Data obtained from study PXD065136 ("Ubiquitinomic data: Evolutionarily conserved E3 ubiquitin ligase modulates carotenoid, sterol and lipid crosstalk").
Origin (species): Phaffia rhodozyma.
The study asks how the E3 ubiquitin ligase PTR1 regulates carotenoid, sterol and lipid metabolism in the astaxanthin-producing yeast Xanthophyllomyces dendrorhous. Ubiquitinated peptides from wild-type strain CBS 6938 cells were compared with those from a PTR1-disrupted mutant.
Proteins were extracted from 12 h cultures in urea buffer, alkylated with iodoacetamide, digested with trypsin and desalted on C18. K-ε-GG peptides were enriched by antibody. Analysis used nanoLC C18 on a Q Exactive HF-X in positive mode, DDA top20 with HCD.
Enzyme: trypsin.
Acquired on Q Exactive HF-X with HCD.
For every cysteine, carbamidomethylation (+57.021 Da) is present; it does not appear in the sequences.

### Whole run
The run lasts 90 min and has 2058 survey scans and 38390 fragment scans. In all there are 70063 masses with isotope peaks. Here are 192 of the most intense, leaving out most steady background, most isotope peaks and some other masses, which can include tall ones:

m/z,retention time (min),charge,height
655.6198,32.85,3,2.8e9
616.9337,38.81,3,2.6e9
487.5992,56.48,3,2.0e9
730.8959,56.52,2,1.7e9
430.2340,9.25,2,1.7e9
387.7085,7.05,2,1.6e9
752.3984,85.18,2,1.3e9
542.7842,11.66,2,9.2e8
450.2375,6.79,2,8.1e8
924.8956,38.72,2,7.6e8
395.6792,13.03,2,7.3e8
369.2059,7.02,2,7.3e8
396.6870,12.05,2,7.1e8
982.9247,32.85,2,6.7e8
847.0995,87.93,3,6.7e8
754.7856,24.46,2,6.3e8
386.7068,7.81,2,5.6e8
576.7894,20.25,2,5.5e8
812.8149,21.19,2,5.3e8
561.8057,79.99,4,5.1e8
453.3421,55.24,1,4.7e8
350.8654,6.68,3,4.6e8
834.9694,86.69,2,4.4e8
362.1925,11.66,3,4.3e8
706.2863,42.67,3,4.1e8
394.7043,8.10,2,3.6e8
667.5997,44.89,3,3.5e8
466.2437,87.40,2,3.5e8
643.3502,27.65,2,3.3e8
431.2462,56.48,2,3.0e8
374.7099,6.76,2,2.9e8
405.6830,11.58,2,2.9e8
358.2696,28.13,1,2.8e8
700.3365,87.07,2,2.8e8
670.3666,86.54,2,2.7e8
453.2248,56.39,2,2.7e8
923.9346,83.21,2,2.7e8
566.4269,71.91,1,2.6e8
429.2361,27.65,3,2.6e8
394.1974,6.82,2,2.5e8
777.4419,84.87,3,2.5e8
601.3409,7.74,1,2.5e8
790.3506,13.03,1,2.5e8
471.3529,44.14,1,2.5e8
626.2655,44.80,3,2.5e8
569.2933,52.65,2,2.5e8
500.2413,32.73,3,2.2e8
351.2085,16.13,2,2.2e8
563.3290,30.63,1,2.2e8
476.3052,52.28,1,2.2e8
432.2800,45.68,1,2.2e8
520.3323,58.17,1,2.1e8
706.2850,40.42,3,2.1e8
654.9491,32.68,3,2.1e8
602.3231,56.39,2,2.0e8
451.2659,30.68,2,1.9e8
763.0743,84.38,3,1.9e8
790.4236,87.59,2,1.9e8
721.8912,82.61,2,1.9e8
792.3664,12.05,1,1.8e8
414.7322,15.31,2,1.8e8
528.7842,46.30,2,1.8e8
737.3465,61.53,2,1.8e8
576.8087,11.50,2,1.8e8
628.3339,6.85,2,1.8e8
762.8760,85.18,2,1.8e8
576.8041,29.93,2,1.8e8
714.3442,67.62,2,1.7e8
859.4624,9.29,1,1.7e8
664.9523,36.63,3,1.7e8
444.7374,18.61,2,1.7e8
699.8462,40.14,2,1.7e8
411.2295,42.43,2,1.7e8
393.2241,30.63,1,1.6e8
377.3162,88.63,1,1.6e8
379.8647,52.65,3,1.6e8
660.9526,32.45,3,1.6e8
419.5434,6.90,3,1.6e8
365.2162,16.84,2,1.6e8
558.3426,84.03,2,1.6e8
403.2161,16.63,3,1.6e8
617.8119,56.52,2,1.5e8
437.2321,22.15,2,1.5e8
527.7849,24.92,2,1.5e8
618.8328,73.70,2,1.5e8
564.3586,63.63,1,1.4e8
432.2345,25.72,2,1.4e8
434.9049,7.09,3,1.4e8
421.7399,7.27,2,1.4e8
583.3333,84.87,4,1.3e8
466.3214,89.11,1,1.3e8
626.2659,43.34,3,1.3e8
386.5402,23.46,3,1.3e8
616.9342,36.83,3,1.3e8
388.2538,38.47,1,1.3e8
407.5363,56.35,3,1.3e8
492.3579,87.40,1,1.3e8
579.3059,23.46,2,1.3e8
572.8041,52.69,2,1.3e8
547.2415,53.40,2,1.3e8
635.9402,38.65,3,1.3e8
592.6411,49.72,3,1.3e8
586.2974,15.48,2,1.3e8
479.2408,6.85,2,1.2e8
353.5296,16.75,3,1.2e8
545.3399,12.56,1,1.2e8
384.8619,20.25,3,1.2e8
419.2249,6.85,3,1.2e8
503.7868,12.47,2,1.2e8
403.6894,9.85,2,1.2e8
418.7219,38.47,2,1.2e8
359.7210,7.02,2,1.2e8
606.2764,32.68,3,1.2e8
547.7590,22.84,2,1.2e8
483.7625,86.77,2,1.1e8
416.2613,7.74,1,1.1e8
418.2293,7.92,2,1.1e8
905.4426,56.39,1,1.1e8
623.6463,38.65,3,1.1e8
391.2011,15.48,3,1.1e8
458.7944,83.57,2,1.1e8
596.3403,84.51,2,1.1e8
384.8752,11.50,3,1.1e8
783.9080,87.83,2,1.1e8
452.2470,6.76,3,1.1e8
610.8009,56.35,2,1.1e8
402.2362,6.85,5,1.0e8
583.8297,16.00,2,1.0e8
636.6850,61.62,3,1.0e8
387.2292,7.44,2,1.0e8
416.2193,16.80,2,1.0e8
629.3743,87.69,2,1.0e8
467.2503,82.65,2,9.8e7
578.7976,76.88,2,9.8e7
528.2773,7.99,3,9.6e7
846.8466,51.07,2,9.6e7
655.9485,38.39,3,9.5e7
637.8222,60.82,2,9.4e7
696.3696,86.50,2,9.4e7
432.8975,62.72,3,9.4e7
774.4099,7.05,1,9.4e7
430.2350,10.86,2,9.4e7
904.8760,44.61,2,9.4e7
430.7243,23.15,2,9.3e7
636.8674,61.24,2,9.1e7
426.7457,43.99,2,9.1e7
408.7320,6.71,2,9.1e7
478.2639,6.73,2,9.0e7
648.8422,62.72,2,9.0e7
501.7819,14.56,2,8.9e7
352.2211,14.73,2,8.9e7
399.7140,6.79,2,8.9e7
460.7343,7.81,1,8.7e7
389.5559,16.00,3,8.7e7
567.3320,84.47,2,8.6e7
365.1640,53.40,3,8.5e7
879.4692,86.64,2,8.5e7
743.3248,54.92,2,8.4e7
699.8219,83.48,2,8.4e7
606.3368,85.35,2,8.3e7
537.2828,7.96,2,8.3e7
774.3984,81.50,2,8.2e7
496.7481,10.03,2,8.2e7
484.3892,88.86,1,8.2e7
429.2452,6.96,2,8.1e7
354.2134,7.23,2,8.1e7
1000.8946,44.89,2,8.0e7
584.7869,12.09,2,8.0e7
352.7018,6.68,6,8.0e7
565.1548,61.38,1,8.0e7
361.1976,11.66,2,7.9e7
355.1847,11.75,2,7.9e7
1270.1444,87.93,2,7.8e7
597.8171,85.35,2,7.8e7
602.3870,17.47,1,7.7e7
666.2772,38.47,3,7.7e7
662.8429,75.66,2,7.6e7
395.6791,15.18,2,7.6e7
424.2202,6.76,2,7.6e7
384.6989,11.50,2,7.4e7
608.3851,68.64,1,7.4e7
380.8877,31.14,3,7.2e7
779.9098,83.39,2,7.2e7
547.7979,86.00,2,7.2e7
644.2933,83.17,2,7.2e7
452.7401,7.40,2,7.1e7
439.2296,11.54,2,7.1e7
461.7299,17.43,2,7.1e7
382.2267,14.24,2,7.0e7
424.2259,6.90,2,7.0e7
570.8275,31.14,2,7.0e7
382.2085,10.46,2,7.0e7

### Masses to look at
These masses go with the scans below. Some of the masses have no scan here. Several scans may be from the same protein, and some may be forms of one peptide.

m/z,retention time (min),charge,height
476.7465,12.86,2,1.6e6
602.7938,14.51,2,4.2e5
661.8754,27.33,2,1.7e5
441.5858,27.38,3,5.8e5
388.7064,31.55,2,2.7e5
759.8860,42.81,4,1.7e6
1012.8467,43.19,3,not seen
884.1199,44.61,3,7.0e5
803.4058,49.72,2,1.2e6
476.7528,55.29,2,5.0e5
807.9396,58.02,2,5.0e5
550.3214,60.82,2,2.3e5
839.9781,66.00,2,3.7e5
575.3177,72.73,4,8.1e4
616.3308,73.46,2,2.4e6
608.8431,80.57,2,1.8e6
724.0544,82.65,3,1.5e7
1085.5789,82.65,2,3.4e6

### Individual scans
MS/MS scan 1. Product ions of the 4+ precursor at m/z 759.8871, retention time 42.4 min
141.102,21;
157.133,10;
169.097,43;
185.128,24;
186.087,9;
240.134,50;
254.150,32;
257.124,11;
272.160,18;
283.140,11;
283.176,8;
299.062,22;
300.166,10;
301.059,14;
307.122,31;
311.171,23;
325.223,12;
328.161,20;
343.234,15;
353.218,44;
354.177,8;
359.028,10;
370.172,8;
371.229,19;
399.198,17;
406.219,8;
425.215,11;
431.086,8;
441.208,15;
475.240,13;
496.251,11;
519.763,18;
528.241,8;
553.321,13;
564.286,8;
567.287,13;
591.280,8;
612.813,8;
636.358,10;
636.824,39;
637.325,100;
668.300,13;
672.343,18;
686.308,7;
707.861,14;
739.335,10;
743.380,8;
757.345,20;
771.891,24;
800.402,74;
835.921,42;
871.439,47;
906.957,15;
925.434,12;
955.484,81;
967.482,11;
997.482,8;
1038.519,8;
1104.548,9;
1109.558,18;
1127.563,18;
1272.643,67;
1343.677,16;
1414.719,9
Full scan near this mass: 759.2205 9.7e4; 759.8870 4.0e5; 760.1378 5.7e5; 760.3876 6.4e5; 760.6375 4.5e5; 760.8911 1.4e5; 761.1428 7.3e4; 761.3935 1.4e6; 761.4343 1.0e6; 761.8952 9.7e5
Ions assigned:
* 1104.548 = y8
* 1272.643 = y10
* 636.824 = y10^2
* 1343.677 = y11
* 672.343 = y11^2
* 1414.719 = y12
* 707.861 = y12^2
* 743.380 = y13^2
* 771.891 = y14^2
* 800.402 = y15^2
* 835.921 = y16^2
* 871.439 = y17^2
* 906.957 = y18^2
* 955.484 = y19^2
* 637.325 = y19^3
* 185.128 = b2
* 272.160 = b3
* 371.229 = b4
* 1127.563 = b14
* 254.150 = b3-H2O
* 353.218 = b4-H2O
* 967.482 = b12-H2O
* 1038.519 = b13-H2O
* 1109.558 = b14-H2O
* 157.133 = a2
* 343.234 = a4
* 141.102 = AP-CO internal
* 169.097 = AP internal
* 186.087 = GGA internal
* 240.134 = AAP internal
* 257.124 = GGAA internal
* 311.171 = AAPA internal
* 370.172 = PSGGA internal
* 425.215 = PAAAGG internal
* 441.208 = PSGGAA internal
Assignment: LASVPSGGAASSAAPAAAGGAAAPAAEEK[GG]KEEK
P(correct): 0.45
Alternative assignments: LASVPSGGAASSAAPAAAGGAAAPAAEEKK[GG]EEK (confidence 0.35); LASVPSGGAASSAAPAAAGGAAAPAAEEKKEEK[GG] (confidence 0.10)
The peaks do not settle the modification site.
Protein: 60s acidic ribosomal protein p2 (A0A0F7SIB2, Phaffia rhodozyma)

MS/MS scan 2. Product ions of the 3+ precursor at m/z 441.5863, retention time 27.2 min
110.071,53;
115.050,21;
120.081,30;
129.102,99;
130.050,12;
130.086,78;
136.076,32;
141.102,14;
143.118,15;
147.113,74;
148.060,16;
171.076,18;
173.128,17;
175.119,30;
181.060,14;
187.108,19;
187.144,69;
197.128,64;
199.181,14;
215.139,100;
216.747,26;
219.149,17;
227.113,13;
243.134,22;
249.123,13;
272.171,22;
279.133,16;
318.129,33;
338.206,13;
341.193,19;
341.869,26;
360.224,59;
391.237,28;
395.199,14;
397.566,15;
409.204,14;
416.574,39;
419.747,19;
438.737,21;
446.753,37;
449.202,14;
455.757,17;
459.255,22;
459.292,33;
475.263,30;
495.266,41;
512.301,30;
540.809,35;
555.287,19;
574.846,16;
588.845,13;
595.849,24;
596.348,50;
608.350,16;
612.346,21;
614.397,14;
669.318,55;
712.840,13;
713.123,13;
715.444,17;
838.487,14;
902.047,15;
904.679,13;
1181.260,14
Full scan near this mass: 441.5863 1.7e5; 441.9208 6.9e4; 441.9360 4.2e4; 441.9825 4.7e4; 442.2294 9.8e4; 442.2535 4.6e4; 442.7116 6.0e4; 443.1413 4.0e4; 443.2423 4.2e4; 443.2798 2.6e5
Ions assigned:
* 147.113 = y1
* 360.224 = y4
* 459.292 = y5
* 596.348 = y6
* 838.487 = y7
* 419.747 = y7^2
* 540.809 = y9^2
* 243.134 = b2
* 129.102 = y1-H2O
* 130.086 = y1-NH3
* 475.263 = y8-H2O^2
* 338.206 = b3-H2O
* 215.139 = a2
* 110.071 = immonium H
Assignment: ELLEK[GG]HVGGVK
P(correct): 0.99
Alternative assignments: none found
Protein: Sds3-like (A0A0F7SH68, Phaffia rhodozyma)

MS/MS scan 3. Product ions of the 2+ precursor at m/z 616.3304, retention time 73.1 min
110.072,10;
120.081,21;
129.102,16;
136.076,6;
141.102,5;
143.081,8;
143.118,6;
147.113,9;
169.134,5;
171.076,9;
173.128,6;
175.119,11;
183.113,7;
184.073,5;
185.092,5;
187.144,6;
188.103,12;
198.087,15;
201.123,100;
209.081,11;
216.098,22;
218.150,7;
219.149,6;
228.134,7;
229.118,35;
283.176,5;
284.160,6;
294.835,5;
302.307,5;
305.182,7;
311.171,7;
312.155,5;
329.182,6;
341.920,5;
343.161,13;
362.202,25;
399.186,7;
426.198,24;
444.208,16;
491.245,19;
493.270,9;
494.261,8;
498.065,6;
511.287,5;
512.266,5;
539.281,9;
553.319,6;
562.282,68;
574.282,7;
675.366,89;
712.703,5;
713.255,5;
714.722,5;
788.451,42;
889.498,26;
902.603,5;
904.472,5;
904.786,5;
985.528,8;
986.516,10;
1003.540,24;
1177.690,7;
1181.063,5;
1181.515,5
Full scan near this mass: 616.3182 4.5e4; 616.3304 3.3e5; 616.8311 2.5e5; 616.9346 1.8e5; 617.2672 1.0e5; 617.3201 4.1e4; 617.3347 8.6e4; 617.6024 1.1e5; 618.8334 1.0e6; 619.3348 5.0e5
Ions assigned:
* 147.113 = y1
* 218.150 = y2
* 305.182 = y3
* 362.202 = y4
* 491.245 = y5
* 562.282 = y6
* 675.366 = y7
* 788.451 = y8
* 889.498 = y9
* 1003.540 = y10
* 229.118 = b2
* 343.161 = b3
* 444.208 = b4
* 129.102 = y1-H2O
* 329.182 = y7-H2O^2
* 985.528 = y10-H2O
* 986.516 = y10-NH3
* 493.270 = y10-H2O^2
* 426.198 = b4-H2O
* 539.281 = b5-H2O
* 201.123 = a2
* 188.103 = NT-CO internal
* 198.087 = NT-H2O internal
* 216.098 = NT internal
* 228.134 = LN internal
Assignment: DLNTLIAEGSAK
P(correct): 0.99
Alternative assignments: none found
Protein: 60s acidic ribosomal protein p2 (A0A0F7SIB2, Phaffia rhodozyma)

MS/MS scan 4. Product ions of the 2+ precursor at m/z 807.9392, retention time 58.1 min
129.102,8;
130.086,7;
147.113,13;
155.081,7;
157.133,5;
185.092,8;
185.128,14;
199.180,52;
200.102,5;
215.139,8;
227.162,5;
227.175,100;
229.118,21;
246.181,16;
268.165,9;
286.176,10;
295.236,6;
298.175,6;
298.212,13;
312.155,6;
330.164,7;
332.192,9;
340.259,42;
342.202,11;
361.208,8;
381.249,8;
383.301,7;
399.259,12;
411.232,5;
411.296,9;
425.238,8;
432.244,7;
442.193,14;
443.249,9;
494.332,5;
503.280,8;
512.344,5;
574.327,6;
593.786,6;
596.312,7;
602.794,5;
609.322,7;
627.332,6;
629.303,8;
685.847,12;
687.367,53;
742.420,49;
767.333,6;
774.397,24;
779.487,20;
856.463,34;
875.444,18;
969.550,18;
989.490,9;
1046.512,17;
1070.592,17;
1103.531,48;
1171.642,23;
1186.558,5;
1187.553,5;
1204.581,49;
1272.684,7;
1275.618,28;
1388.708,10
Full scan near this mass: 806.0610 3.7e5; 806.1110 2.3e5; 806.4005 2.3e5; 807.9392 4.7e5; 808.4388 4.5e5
Ions assigned:
* 147.113 = y1
* 246.181 = y2
* 361.208 = y3
* 432.244 = y4
* 503.280 = y5
* 687.367 = y7
* 774.397 = y8
* 875.444 = y9
* 989.490 = y10
* 1046.512 = y11
* 1103.531 = y12
* 1204.581 = y13
* 602.794 = y13^2
* 1275.618 = y14
* 1388.708 = y15
* 227.175 = b2
* 340.259 = b3
* 411.296 = b4
* 512.344 = b5
* 129.102 = y1-H2O
* 130.086 = y1-NH3
* 1186.558 = y13-H2O
* 1187.553 = y13-NH3
* 593.786 = y13-H2O^2
* 629.303 = y14-H2O^2
* 685.847 = y15-H2O^2
* 494.332 = b5-H2O
* 199.180 = a2
* 383.301 = a4
* 157.133 = LA-CO internal
* 185.092 = SP internal
* 185.128 = LA internal
* 268.165 = LAT-H2O internal
* 286.176 = LAT internal
* 298.212 = LLA internal
* 399.259 = LLAT internal
* 442.193 = PSAAD internal
Assignment: LLLATGGNTSPSAADVK
P(correct): 0.99
Alternative assignments: none found
Protein: 60s acidic ribosomal protein p2 (A0A0F7SIB2, Phaffia rhodozyma)

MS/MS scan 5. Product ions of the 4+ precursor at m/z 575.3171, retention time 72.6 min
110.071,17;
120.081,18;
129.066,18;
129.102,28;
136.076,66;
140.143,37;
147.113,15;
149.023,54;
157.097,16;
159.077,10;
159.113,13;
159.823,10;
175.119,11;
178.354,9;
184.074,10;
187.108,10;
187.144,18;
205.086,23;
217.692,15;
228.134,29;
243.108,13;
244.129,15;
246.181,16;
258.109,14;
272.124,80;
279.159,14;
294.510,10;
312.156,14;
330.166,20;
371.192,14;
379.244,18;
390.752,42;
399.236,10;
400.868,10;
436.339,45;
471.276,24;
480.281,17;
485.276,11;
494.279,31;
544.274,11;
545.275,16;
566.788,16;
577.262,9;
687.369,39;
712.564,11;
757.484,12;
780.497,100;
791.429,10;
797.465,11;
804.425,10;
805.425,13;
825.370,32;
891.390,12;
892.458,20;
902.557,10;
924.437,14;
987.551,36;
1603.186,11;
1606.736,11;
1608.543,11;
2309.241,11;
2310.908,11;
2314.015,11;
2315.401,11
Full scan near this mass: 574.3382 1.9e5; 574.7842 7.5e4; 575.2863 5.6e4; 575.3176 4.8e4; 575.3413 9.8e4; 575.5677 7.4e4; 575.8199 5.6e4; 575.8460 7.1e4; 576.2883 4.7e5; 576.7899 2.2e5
Compared with scan 4, this peptide measures about 683.38 Da heavier. The peaks in common include that scan's y1, y2 and y7.
Ions assigned:
* 147.113 = y1
* 246.181 = y2
* 687.369 = y7
* 379.244 = b3
* 797.465 = b7
* 399.236 = b7^2
* 129.102 = y1-H2O
* 485.276 = y5-H2O
* 110.071 = immonium H
* 136.076 = immonium Y
Assignment: KHIAAYLLLATGGNTSPSAADVK
P(correct): 0.60
Alternative assignments: none found
Protein: 60s acidic ribosomal protein p2 (A0A0F7SIB2, Phaffia rhodozyma), if the peptide is right

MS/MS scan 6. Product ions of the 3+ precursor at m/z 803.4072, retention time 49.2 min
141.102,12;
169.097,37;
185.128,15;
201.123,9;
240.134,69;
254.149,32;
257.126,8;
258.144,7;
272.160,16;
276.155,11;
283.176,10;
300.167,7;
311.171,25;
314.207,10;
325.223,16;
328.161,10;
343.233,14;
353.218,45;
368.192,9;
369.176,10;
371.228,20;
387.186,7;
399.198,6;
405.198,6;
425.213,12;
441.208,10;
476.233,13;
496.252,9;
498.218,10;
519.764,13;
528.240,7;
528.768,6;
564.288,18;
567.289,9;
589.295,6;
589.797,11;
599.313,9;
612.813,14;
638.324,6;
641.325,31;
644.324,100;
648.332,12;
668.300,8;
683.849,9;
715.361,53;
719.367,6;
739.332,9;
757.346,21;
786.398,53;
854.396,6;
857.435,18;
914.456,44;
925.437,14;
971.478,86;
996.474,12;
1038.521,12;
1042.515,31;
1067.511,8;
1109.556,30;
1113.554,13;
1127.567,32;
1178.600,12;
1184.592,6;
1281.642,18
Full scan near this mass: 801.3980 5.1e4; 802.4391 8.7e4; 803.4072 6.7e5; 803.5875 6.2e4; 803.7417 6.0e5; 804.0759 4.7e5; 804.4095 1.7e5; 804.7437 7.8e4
Ions assigned:
* 276.155 = y2
* 405.198 = y3
* 476.233 = y4
* 644.324 = y6
* 715.361 = y7
* 786.398 = y8
* 857.435 = y9
* 914.456 = y10
* 971.478 = y11
* 1042.515 = y12
* 1113.554 = y13
* 1184.592 = y14
* 1281.642 = y15
* 641.325 = y15^2
* 185.128 = b2
* 272.160 = b3
* 371.228 = b4
* 1127.567 = b14
* 258.144 = y2-H2O
* 387.186 = y3-H2O
* 254.149 = b3-H2O
* 353.218 = b4-H2O
* 1038.521 = b13-H2O
* 1109.556 = b14-H2O
* 343.233 = a4
* 141.102 = AP-CO internal
* 169.097 = AP internal
* 240.134 = AAP internal
* 257.126 = GGAA internal
* 311.171 = AAPA internal
* 368.192 = PAAAG internal
* 369.176 = PAAE internal
* 425.213 = PAAAGG internal
* 441.208 = PSGGAA internal
* 498.218 = PAAEE internal
Assignment: LASVPSGGAASSAAPAAAGGAAAPAAEEK
P(correct): 0.99
Alternative assignments: none found
Protein: 60s acidic ribosomal protein p2 (A0A0F7SIB2, Phaffia rhodozyma)

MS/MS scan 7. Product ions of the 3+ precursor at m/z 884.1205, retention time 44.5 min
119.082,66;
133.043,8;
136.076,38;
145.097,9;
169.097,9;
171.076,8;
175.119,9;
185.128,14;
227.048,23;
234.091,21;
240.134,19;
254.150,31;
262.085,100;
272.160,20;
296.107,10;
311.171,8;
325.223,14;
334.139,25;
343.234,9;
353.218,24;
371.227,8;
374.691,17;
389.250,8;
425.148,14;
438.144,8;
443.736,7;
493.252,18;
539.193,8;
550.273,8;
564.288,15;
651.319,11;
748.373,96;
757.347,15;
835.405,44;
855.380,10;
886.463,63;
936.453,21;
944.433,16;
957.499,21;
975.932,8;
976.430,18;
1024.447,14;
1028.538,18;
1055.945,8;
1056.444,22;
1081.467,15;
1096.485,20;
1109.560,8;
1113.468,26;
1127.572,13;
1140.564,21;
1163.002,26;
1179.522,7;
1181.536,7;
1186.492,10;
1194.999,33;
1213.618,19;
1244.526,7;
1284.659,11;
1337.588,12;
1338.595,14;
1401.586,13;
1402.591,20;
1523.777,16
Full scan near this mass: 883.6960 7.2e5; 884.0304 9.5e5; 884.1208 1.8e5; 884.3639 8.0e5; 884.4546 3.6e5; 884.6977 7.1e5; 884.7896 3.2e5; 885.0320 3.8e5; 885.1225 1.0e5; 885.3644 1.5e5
Compared with scan 6, the neutral mass is about 242.14 Da heavier. The peaks in common include that scan's b2, b3, b4 and b14. Shifted by that mass: scan 6's y6 to 886.463 (y7 here), y7 to 957.499 (y8 here), y8 to 1028.538 (y9 here), y11 to 1213.618 (y12 here), y12 to 1284.659 (y13 here).
Ions assigned:
* 389.250 = y2
* 886.463 = y7
* 443.736 = y7^2
* 957.499 = y8
* 1028.538 = y9
* 1213.618 = y12
* 1284.659 = y13
* 1523.777 = y16
* 1140.564 = y26^2
* 185.128 = b2
* 272.160 = b3
* 371.227 = b4
* 1127.572 = b14
* 254.150 = b3-H2O
* 353.218 = b4-H2O
* 1109.560 = b14-H2O
* 343.234 = a4
* 240.134 = AAP internal
* 311.171 = AAPA internal
Assignment: LASVPSGGAASSAAPAAAGGAAAPAAEEK[GG]K
P(correct): 0.70
Alternative assignments: LASVPSGGAASSAAPAAAGGAAAPAAEEKK[GG] (confidence 0.20)
The peaks do not settle the modification site.
Protein: 60s acidic ribosomal protein p2 (A0A0F7SIB2, Phaffia rhodozyma)

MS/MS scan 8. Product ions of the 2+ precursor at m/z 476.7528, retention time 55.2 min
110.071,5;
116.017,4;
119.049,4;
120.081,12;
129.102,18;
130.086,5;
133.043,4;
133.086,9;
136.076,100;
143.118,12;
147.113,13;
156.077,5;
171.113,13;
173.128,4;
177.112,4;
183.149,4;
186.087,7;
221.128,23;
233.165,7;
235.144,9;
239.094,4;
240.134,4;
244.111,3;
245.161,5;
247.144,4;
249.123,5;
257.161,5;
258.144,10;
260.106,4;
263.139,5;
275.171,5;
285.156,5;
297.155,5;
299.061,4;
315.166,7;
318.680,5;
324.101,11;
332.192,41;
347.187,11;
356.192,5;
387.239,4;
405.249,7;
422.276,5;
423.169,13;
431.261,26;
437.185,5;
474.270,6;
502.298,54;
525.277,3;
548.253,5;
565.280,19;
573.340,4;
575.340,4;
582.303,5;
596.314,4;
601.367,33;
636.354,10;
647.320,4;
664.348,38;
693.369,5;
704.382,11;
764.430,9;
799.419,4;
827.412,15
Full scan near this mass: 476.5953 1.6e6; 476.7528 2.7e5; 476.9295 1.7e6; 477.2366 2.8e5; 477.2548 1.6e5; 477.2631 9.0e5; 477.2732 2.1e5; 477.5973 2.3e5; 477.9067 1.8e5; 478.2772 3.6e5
Ions assigned:
* 147.113 = y1
* 575.340 = y5
* 704.382 = y6
* 249.123 = b2
* 129.102 = y1-H2O
* 130.086 = y1-NH3
* 258.144 = y2-H2O
* 221.128 = a2
* 120.081 = immonium F
Assignment: TFEVSLEK
P(correct): 0.90
Alternative assignments: none found
Protein: Sds3-like (A0A0F7SH68, Phaffia rhodozyma)
Looks chimeric with: KLYCVYVAVGQK, charge 3, m/z 476.60; its peaks: y2 275.171, y3 332.192, b3 405.249, y4 431.261, y5 502.298, b4 565.280, y6 601.367, b5 664.348, y7 764.430, b6 827.412

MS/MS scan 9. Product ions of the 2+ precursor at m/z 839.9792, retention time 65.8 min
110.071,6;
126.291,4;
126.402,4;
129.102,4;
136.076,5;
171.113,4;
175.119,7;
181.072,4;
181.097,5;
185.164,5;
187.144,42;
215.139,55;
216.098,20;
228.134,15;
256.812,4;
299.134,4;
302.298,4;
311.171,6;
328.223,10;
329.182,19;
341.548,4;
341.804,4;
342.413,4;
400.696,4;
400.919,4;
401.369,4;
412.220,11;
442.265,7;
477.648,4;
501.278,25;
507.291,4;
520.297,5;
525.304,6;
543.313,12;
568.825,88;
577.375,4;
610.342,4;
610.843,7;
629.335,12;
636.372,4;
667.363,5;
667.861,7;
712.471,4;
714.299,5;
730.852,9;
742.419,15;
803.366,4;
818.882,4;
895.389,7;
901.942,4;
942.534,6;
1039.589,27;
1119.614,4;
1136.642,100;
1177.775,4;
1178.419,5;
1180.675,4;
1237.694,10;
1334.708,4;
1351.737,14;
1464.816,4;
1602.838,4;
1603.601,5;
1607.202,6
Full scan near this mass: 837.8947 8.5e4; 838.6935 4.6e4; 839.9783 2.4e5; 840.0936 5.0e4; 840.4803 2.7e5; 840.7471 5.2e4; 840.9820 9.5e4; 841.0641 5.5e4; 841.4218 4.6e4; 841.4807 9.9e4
Ions assigned:
* 175.119 = y1
* 501.278 = y4
* 629.335 = y5
* 742.419 = y6
* 942.534 = y8
* 1039.589 = y9
* 520.297 = y9^2
* 1136.642 = y10
* 568.825 = y10^2
* 1237.694 = y11
* 1351.737 = y12
* 1464.816 = y13
* 215.139 = b2
* 328.223 = b3
* 442.265 = b4
* 543.313 = b5
* 1119.614 = y10-NH3
* 610.342 = y11-H2O^2
* 1334.708 = y12-NH3
* 667.363 = y12-H2O^2
* 667.861 = y12-NH3^2
* 525.304 = b5-H2O
* 187.144 = a2
* 216.098 = NT internal
* 228.134 = IN internal
* 311.171 = INT-H2O internal
* 329.182 = INT internal
* 636.372 = PPTVIQ internal
Assignment: TIINTPPTVIQPTQR
P(correct): 0.99
Alternative assignments: none found
Protein: Signaling protein RIC-8/synembryn (Regulates neurotransmitter secretion) (A0A0F7SMN6, Phaffia rhodozyma)

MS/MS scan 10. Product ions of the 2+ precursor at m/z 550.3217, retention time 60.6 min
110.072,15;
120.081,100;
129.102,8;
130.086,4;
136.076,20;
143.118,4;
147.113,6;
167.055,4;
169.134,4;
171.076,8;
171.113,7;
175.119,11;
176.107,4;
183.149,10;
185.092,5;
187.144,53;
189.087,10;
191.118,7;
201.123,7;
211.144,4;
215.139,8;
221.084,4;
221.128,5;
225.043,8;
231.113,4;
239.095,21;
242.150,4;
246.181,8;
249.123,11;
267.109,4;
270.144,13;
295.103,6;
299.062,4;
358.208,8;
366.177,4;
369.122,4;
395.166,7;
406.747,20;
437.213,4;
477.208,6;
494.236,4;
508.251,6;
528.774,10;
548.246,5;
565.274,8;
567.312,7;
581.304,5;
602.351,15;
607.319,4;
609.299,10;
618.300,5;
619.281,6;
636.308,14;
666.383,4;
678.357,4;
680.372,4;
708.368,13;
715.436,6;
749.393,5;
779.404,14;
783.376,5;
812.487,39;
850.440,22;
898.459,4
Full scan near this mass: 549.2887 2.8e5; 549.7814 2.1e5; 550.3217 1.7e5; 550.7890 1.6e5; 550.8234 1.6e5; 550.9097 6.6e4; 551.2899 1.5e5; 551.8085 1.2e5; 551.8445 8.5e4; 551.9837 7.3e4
Ions assigned:
* 147.113 = y1
* 246.181 = y2
* 602.351 = y6
* 715.436 = y7
* 812.487 = y8
* 406.747 = y8^2
* 189.087 = b2
* 129.102 = y1-H2O
* 130.086 = y1-NH3
* 171.076 = b2-H2O
* 270.144 = b3-H2O
Assignment: TSVPIGGLEVK
P(correct): 0.99
Alternative assignments: none found
Protein: Sds3-like (A0A0F7SH68, Phaffia rhodozyma)

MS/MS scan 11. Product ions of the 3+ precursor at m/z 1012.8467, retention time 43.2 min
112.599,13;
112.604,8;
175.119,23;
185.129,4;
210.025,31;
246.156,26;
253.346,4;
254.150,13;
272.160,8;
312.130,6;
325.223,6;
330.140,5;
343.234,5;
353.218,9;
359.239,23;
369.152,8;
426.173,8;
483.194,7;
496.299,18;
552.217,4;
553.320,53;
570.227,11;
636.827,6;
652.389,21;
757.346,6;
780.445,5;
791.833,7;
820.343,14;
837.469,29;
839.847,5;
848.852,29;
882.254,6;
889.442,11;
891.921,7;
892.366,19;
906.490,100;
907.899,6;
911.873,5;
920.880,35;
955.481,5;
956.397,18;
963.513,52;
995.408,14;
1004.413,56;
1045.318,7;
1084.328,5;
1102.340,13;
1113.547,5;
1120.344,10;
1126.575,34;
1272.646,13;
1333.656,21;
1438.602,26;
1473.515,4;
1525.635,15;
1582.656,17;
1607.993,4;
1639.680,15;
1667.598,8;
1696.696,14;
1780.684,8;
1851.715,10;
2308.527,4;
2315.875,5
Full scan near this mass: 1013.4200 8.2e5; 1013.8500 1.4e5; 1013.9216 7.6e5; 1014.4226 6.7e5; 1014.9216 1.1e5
Ions assigned:
* 1272.646 = y10
* 636.827 = y10^2
* 955.481 = y19^2
* 1113.547 = y23^2
* 1333.656 = y29^2
* 185.129 = b2
* 272.160 = b3
* 254.150 = b3-H2O
* 353.218 = b4-H2O
Assignment: LASVPSGGAASSAAPAAAGGAAAPAAEEKKEEK[GG]
P(correct): 0.20
Alternative assignments: LASVPSGGAASSAAPAAAGGAAAPAAEEK[GG]KEEK (confidence 0.20); LASVPSGGAASSAAPAAAGGAAAPAAEEKK[GG]EEK (confidence 0.20)
The peaks do not settle the modification site.
Protein: 60s acidic ribosomal protein p2 (A0A0F7SIB2, Phaffia rhodozyma), if the peptide is right

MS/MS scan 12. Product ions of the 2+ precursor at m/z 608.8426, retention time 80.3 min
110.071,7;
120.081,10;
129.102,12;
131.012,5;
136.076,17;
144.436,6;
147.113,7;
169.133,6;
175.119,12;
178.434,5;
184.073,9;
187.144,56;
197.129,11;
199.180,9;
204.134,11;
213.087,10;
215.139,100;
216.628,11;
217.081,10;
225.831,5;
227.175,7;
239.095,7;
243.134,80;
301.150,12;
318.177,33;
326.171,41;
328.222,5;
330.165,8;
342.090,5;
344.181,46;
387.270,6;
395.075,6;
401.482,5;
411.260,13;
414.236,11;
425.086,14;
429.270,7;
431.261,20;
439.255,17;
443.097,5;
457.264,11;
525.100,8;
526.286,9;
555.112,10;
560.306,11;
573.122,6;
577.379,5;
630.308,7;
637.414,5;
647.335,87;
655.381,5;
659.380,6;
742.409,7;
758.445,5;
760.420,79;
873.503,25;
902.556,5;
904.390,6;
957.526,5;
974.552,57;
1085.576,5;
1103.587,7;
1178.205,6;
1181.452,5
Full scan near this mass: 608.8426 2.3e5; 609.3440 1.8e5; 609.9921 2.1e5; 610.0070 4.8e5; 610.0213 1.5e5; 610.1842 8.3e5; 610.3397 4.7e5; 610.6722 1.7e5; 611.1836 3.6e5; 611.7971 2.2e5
Ions assigned:
* 147.113 = y1
* 204.134 = y2
* 318.177 = y3
* 431.261 = y4
* 560.306 = y5
* 647.335 = y6
* 760.420 = y7
* 873.503 = y8
* 974.552 = y9
* 1103.587 = y10
* 243.134 = b2
* 344.181 = b3
* 457.264 = b4
* 129.102 = y1-H2O
* 301.150 = y3-NH3
* 414.236 = y4-NH3
* 630.308 = y6-NH3
* 742.409 = y7-H2O
* 957.526 = y9-NH3
* 1085.576 = y10-H2O
* 326.171 = b3-H2O
* 439.255 = b4-H2O
* 215.139 = a2
* 429.270 = a4
* 199.180 = LI-CO internal
* 217.081 = SE internal
* 227.175 = LI internal
* 328.222 = TLI internal
* 330.165 = ISE internal
Assignment: LETLISELNGK
P(correct): 0.99
Alternative assignments: none found
Protein: 60s acidic ribosomal protein p2 (A0A0F7SIB2, Phaffia rhodozyma)

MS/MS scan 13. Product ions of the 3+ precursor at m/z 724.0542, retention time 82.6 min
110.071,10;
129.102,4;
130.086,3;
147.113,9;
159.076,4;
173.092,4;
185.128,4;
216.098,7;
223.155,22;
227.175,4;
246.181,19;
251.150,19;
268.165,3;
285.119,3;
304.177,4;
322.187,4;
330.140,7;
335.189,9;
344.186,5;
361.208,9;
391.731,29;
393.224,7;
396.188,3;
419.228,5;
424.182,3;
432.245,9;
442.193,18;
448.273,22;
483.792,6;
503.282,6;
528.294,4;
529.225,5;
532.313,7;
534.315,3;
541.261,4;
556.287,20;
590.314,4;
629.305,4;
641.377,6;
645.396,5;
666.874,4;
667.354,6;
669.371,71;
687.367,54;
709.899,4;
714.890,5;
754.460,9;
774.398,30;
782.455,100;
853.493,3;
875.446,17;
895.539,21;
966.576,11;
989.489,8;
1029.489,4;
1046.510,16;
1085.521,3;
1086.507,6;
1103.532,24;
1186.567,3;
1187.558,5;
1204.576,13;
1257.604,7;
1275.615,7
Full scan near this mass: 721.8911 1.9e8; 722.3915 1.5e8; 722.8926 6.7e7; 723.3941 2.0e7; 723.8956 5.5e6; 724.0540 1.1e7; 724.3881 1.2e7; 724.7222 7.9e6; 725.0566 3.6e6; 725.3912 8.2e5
Against scan 4, this peptide measures about 555.28 Da heavier. Shared peaks include that scan's y7, y8, y9, y10, y11, y12, y13 and y14. Shifted by that mass: that scan's b2 to 782.455 (b7 here), b3 to 895.539 (b8 here), b4 to 966.576 (b9 here).
Ions assigned:
* 147.113 = y1
* 246.181 = y2
* 361.208 = y3
* 432.245 = y4
* 503.282 = y5
* 590.314 = y6
* 687.367 = y7
* 344.186 = y7^2
* 774.398 = y8
* 875.446 = y9
* 989.489 = y10
* 1046.510 = y11
* 1103.532 = y12
* 1204.576 = y13
* 1275.615 = y14
* 251.150 = b2
* 322.187 = b3
* 393.224 = b4
* 556.287 = b5
* 669.371 = b6
* 335.189 = b6^2
* 782.455 = b7
* 391.731 = b7^2
* 895.539 = b8
* 448.273 = b8^2
* 966.576 = b9
* 483.792 = b9^2
* 534.315 = b10^2
* 129.102 = y1-H2O
* 130.086 = y1-NH3
* 1029.489 = y11-NH3
* 1085.521 = y12-H2O
* 1086.507 = y12-NH3
* 1186.567 = y13-H2O
* 1187.558 = y13-NH3
* 1257.604 = y14-H2O
* 629.305 = y14-H2O^2
* 304.177 = b3-H2O
* 223.155 = a2
* 528.294 = a5
* 641.377 = a6
* 754.460 = a7
* 159.076 = TG internal
* 173.092 = AT internal
* 185.128 = IA internal
* 216.098 = NT internal
* 227.175 = LL internal
* 330.140 = TGGN internal
* 419.228 = IAAY internal
* 442.193 = PSAAD internal
* 541.261 = PSAADV internal
* 110.071 = immonium H
Assignment: HIAAYLLLATGGNTSPSAADVK
P(correct): 0.99
Alternative assignments: none found
Protein: 60s acidic ribosomal protein p2 (A0A0F7SIB2, Phaffia rhodozyma)

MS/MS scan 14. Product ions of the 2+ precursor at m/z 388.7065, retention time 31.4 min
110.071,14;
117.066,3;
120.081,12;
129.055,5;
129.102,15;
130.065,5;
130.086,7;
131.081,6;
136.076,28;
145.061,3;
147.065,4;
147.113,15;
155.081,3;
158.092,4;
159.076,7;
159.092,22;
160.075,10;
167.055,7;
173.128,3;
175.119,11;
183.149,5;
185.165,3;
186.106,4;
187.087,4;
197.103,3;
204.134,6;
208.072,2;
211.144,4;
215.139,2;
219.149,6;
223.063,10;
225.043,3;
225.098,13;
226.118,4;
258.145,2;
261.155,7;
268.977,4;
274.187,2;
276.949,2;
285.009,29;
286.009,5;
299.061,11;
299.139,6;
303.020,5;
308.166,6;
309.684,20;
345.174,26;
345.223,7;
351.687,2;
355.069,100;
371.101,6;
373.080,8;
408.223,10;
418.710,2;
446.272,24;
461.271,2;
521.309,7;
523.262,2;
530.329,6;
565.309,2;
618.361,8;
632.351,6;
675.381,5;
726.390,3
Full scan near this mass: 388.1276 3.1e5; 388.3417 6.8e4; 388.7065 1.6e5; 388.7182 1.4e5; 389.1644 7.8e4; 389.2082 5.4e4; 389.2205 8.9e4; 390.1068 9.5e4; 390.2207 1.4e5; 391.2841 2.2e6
Ions assigned:
* 175.119 = y1
* 274.187 = y2
* 345.223 = y3
* 446.272 = y4
* 632.351 = y5
* 145.061 = b2
* 158.092 = y1-NH3
* 308.166 = y5-NH3^2
* 117.066 = a2
* 159.092 = immonium W
Assignment: SGWTAVR
P(correct): 0.99
Alternative assignments: none found
Protein: Uncharacterized conserved protein (A0A0F7SSW5, Phaffia rhodozyma)
Looks chimeric with: TGPLFNK, charge 2, m/z 388.72; its peaks: y1 147.113, b2 159.076, y2 261.155, y3 408.223, y4 521.309, y5 618.361, y6 675.381

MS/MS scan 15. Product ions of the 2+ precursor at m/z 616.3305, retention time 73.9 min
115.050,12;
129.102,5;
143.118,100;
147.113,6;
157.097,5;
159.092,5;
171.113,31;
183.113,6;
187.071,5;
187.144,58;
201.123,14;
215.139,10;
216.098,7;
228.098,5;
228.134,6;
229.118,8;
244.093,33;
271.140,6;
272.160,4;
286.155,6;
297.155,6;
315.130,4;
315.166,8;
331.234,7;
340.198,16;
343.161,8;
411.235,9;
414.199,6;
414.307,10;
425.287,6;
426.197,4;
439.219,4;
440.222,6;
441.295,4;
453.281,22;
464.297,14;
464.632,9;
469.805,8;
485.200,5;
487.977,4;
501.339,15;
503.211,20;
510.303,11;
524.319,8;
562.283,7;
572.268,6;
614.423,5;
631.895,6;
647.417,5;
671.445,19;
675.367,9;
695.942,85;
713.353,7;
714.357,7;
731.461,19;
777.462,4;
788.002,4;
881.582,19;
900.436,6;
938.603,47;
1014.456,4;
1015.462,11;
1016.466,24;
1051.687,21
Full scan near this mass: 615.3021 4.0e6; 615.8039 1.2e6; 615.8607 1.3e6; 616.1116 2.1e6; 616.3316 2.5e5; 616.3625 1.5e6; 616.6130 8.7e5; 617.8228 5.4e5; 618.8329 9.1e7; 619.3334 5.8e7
The same precursor as scan 3. Shared peaks include that scan's b2, b3, y1, y6 and y7.
Ions assigned:
* 147.113 = y1
* 562.283 = y6
* 675.367 = y7
* 229.118 = b2
* 343.161 = b3
* 129.102 = y1-H2O
* 426.197 = b4-H2O
* 201.123 = a2
* 315.166 = a3
Assignment: DLNTLIAEGSAK
P(correct): 0.90
Alternative assignments: none found
Protein: 60s acidic ribosomal protein p2 (A0A0F7SIB2, Phaffia rhodozyma)

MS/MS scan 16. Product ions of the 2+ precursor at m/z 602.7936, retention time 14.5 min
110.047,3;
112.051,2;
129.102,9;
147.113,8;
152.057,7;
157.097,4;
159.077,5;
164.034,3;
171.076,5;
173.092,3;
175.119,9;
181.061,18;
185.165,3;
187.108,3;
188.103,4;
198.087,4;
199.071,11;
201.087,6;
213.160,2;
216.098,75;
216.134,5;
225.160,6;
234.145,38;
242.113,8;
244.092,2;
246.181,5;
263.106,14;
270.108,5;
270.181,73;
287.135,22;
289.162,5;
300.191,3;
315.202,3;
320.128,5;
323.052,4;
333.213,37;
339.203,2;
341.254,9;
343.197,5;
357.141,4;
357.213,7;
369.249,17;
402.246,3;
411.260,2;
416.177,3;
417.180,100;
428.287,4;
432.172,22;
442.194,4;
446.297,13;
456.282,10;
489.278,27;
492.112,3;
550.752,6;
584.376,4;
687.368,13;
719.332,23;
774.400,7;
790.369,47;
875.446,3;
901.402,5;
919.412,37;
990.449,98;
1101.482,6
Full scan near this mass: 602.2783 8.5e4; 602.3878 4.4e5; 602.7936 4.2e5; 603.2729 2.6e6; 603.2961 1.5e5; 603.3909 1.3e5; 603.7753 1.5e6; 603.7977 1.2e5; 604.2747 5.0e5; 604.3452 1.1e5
Against scan 4, this peptide measures about 410.29 Da lighter. The peaks in common include that scan's y1, y2, y7, y8 and y9.
Ions assigned:
* 147.113 = y1
* 246.181 = y2
* 687.368 = y7
* 774.400 = y8
* 875.446 = y9
* 159.077 = b2
* 216.098 = b3
* 129.102 = y1-H2O
* 343.197 = y3-H2O
* 198.087 = b3-H2O
* 188.103 = a3
Assignment: TGGNTSPSAADVK
P(correct): 0.85
Alternative assignments: none found
Protein: 60s acidic ribosomal protein p2 (A0A0F7SIB2, Phaffia rhodozyma)

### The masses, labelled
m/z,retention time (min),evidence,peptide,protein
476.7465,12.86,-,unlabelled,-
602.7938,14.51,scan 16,TGGNTSPSAADVK,60s acidic ribosomal protein p2 (A0A0F7SIB2)
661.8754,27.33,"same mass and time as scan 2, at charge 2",ELLEK[GG]HVGGVK,Sds3-like (A0A0F7SH68)
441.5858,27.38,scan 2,ELLEK[GG]HVGGVK,Sds3-like (A0A0F7SH68)
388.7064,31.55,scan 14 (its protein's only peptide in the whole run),SGWTAVR,Uncharacterized conserved protein (A0A0F7SSW5) (rests on one peptide)
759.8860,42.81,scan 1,LASVPSGGAASSAAPAAAGGAAAPAAEEK[GG]KEEK (site uncertain),60s acidic ribosomal protein p2 (A0A0F7SIB2)
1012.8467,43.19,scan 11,LASVPSGGAASSAAPAAAGGAAAPAAEEKKEEK[GG] (only a guess),"60s acidic ribosomal protein p2 (A0A0F7SIB2), if the peptide is right"
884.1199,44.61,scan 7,LASVPSGGAASSAAPAAAGGAAAPAAEEK[GG]K (site uncertain),60s acidic ribosomal protein p2 (A0A0F7SIB2)
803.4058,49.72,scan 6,LASVPSGGAASSAAPAAAGGAAAPAAEEK,60s acidic ribosomal protein p2 (A0A0F7SIB2)
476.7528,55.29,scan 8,TFEVSLEK,Sds3-like (A0A0F7SH68)
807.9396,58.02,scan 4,LLLATGGNTSPSAADVK,60s acidic ribosomal protein p2 (A0A0F7SIB2)
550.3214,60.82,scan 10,TSVPIGGLEVK,Sds3-like (A0A0F7SH68)
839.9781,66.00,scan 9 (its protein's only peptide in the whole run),TIINTPPTVIQPTQR,Signaling protein RIC-8/synembryn (Regulates neurotransmitter secretion) (A0A0F7SMN6) (rests on one peptide)
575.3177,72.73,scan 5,KHIAAYLLLATGGNTSPSAADVK (uncertain),"60s acidic ribosomal protein p2 (A0A0F7SIB2), if the peptide is right"
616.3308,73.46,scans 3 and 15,DLNTLIAEGSAK,60s acidic ribosomal protein p2 (A0A0F7SIB2)
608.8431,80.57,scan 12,LETLISELNGK,60s acidic ribosomal protein p2 (A0A0F7SIB2)
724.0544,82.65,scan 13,HIAAYLLLATGGNTSPSAADVK,60s acidic ribosomal protein p2 (A0A0F7SIB2)
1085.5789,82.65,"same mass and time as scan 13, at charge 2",HIAAYLLLATGGNTSPSAADVK,60s acidic ribosomal protein p2 (A0A0F7SIB2)

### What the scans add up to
- Scans 1, 3, 4, 6, 7, 12, 13, 15 and 16: 8 peptides of 60s acidic ribosomal protein p2 (A0A0F7SIB2, Phaffia rhodozyma). These scans cover residues 3-24 and 39-94 of its 111 residues. Scans 5 and 11 may belong here too.
- Scans 2, 8 and 10: 3 peptides of Sds3-like (A0A0F7SH68, Phaffia rhodozyma). These scans cover residues 342-352, 473-483 and 603-610 of its 900 residues.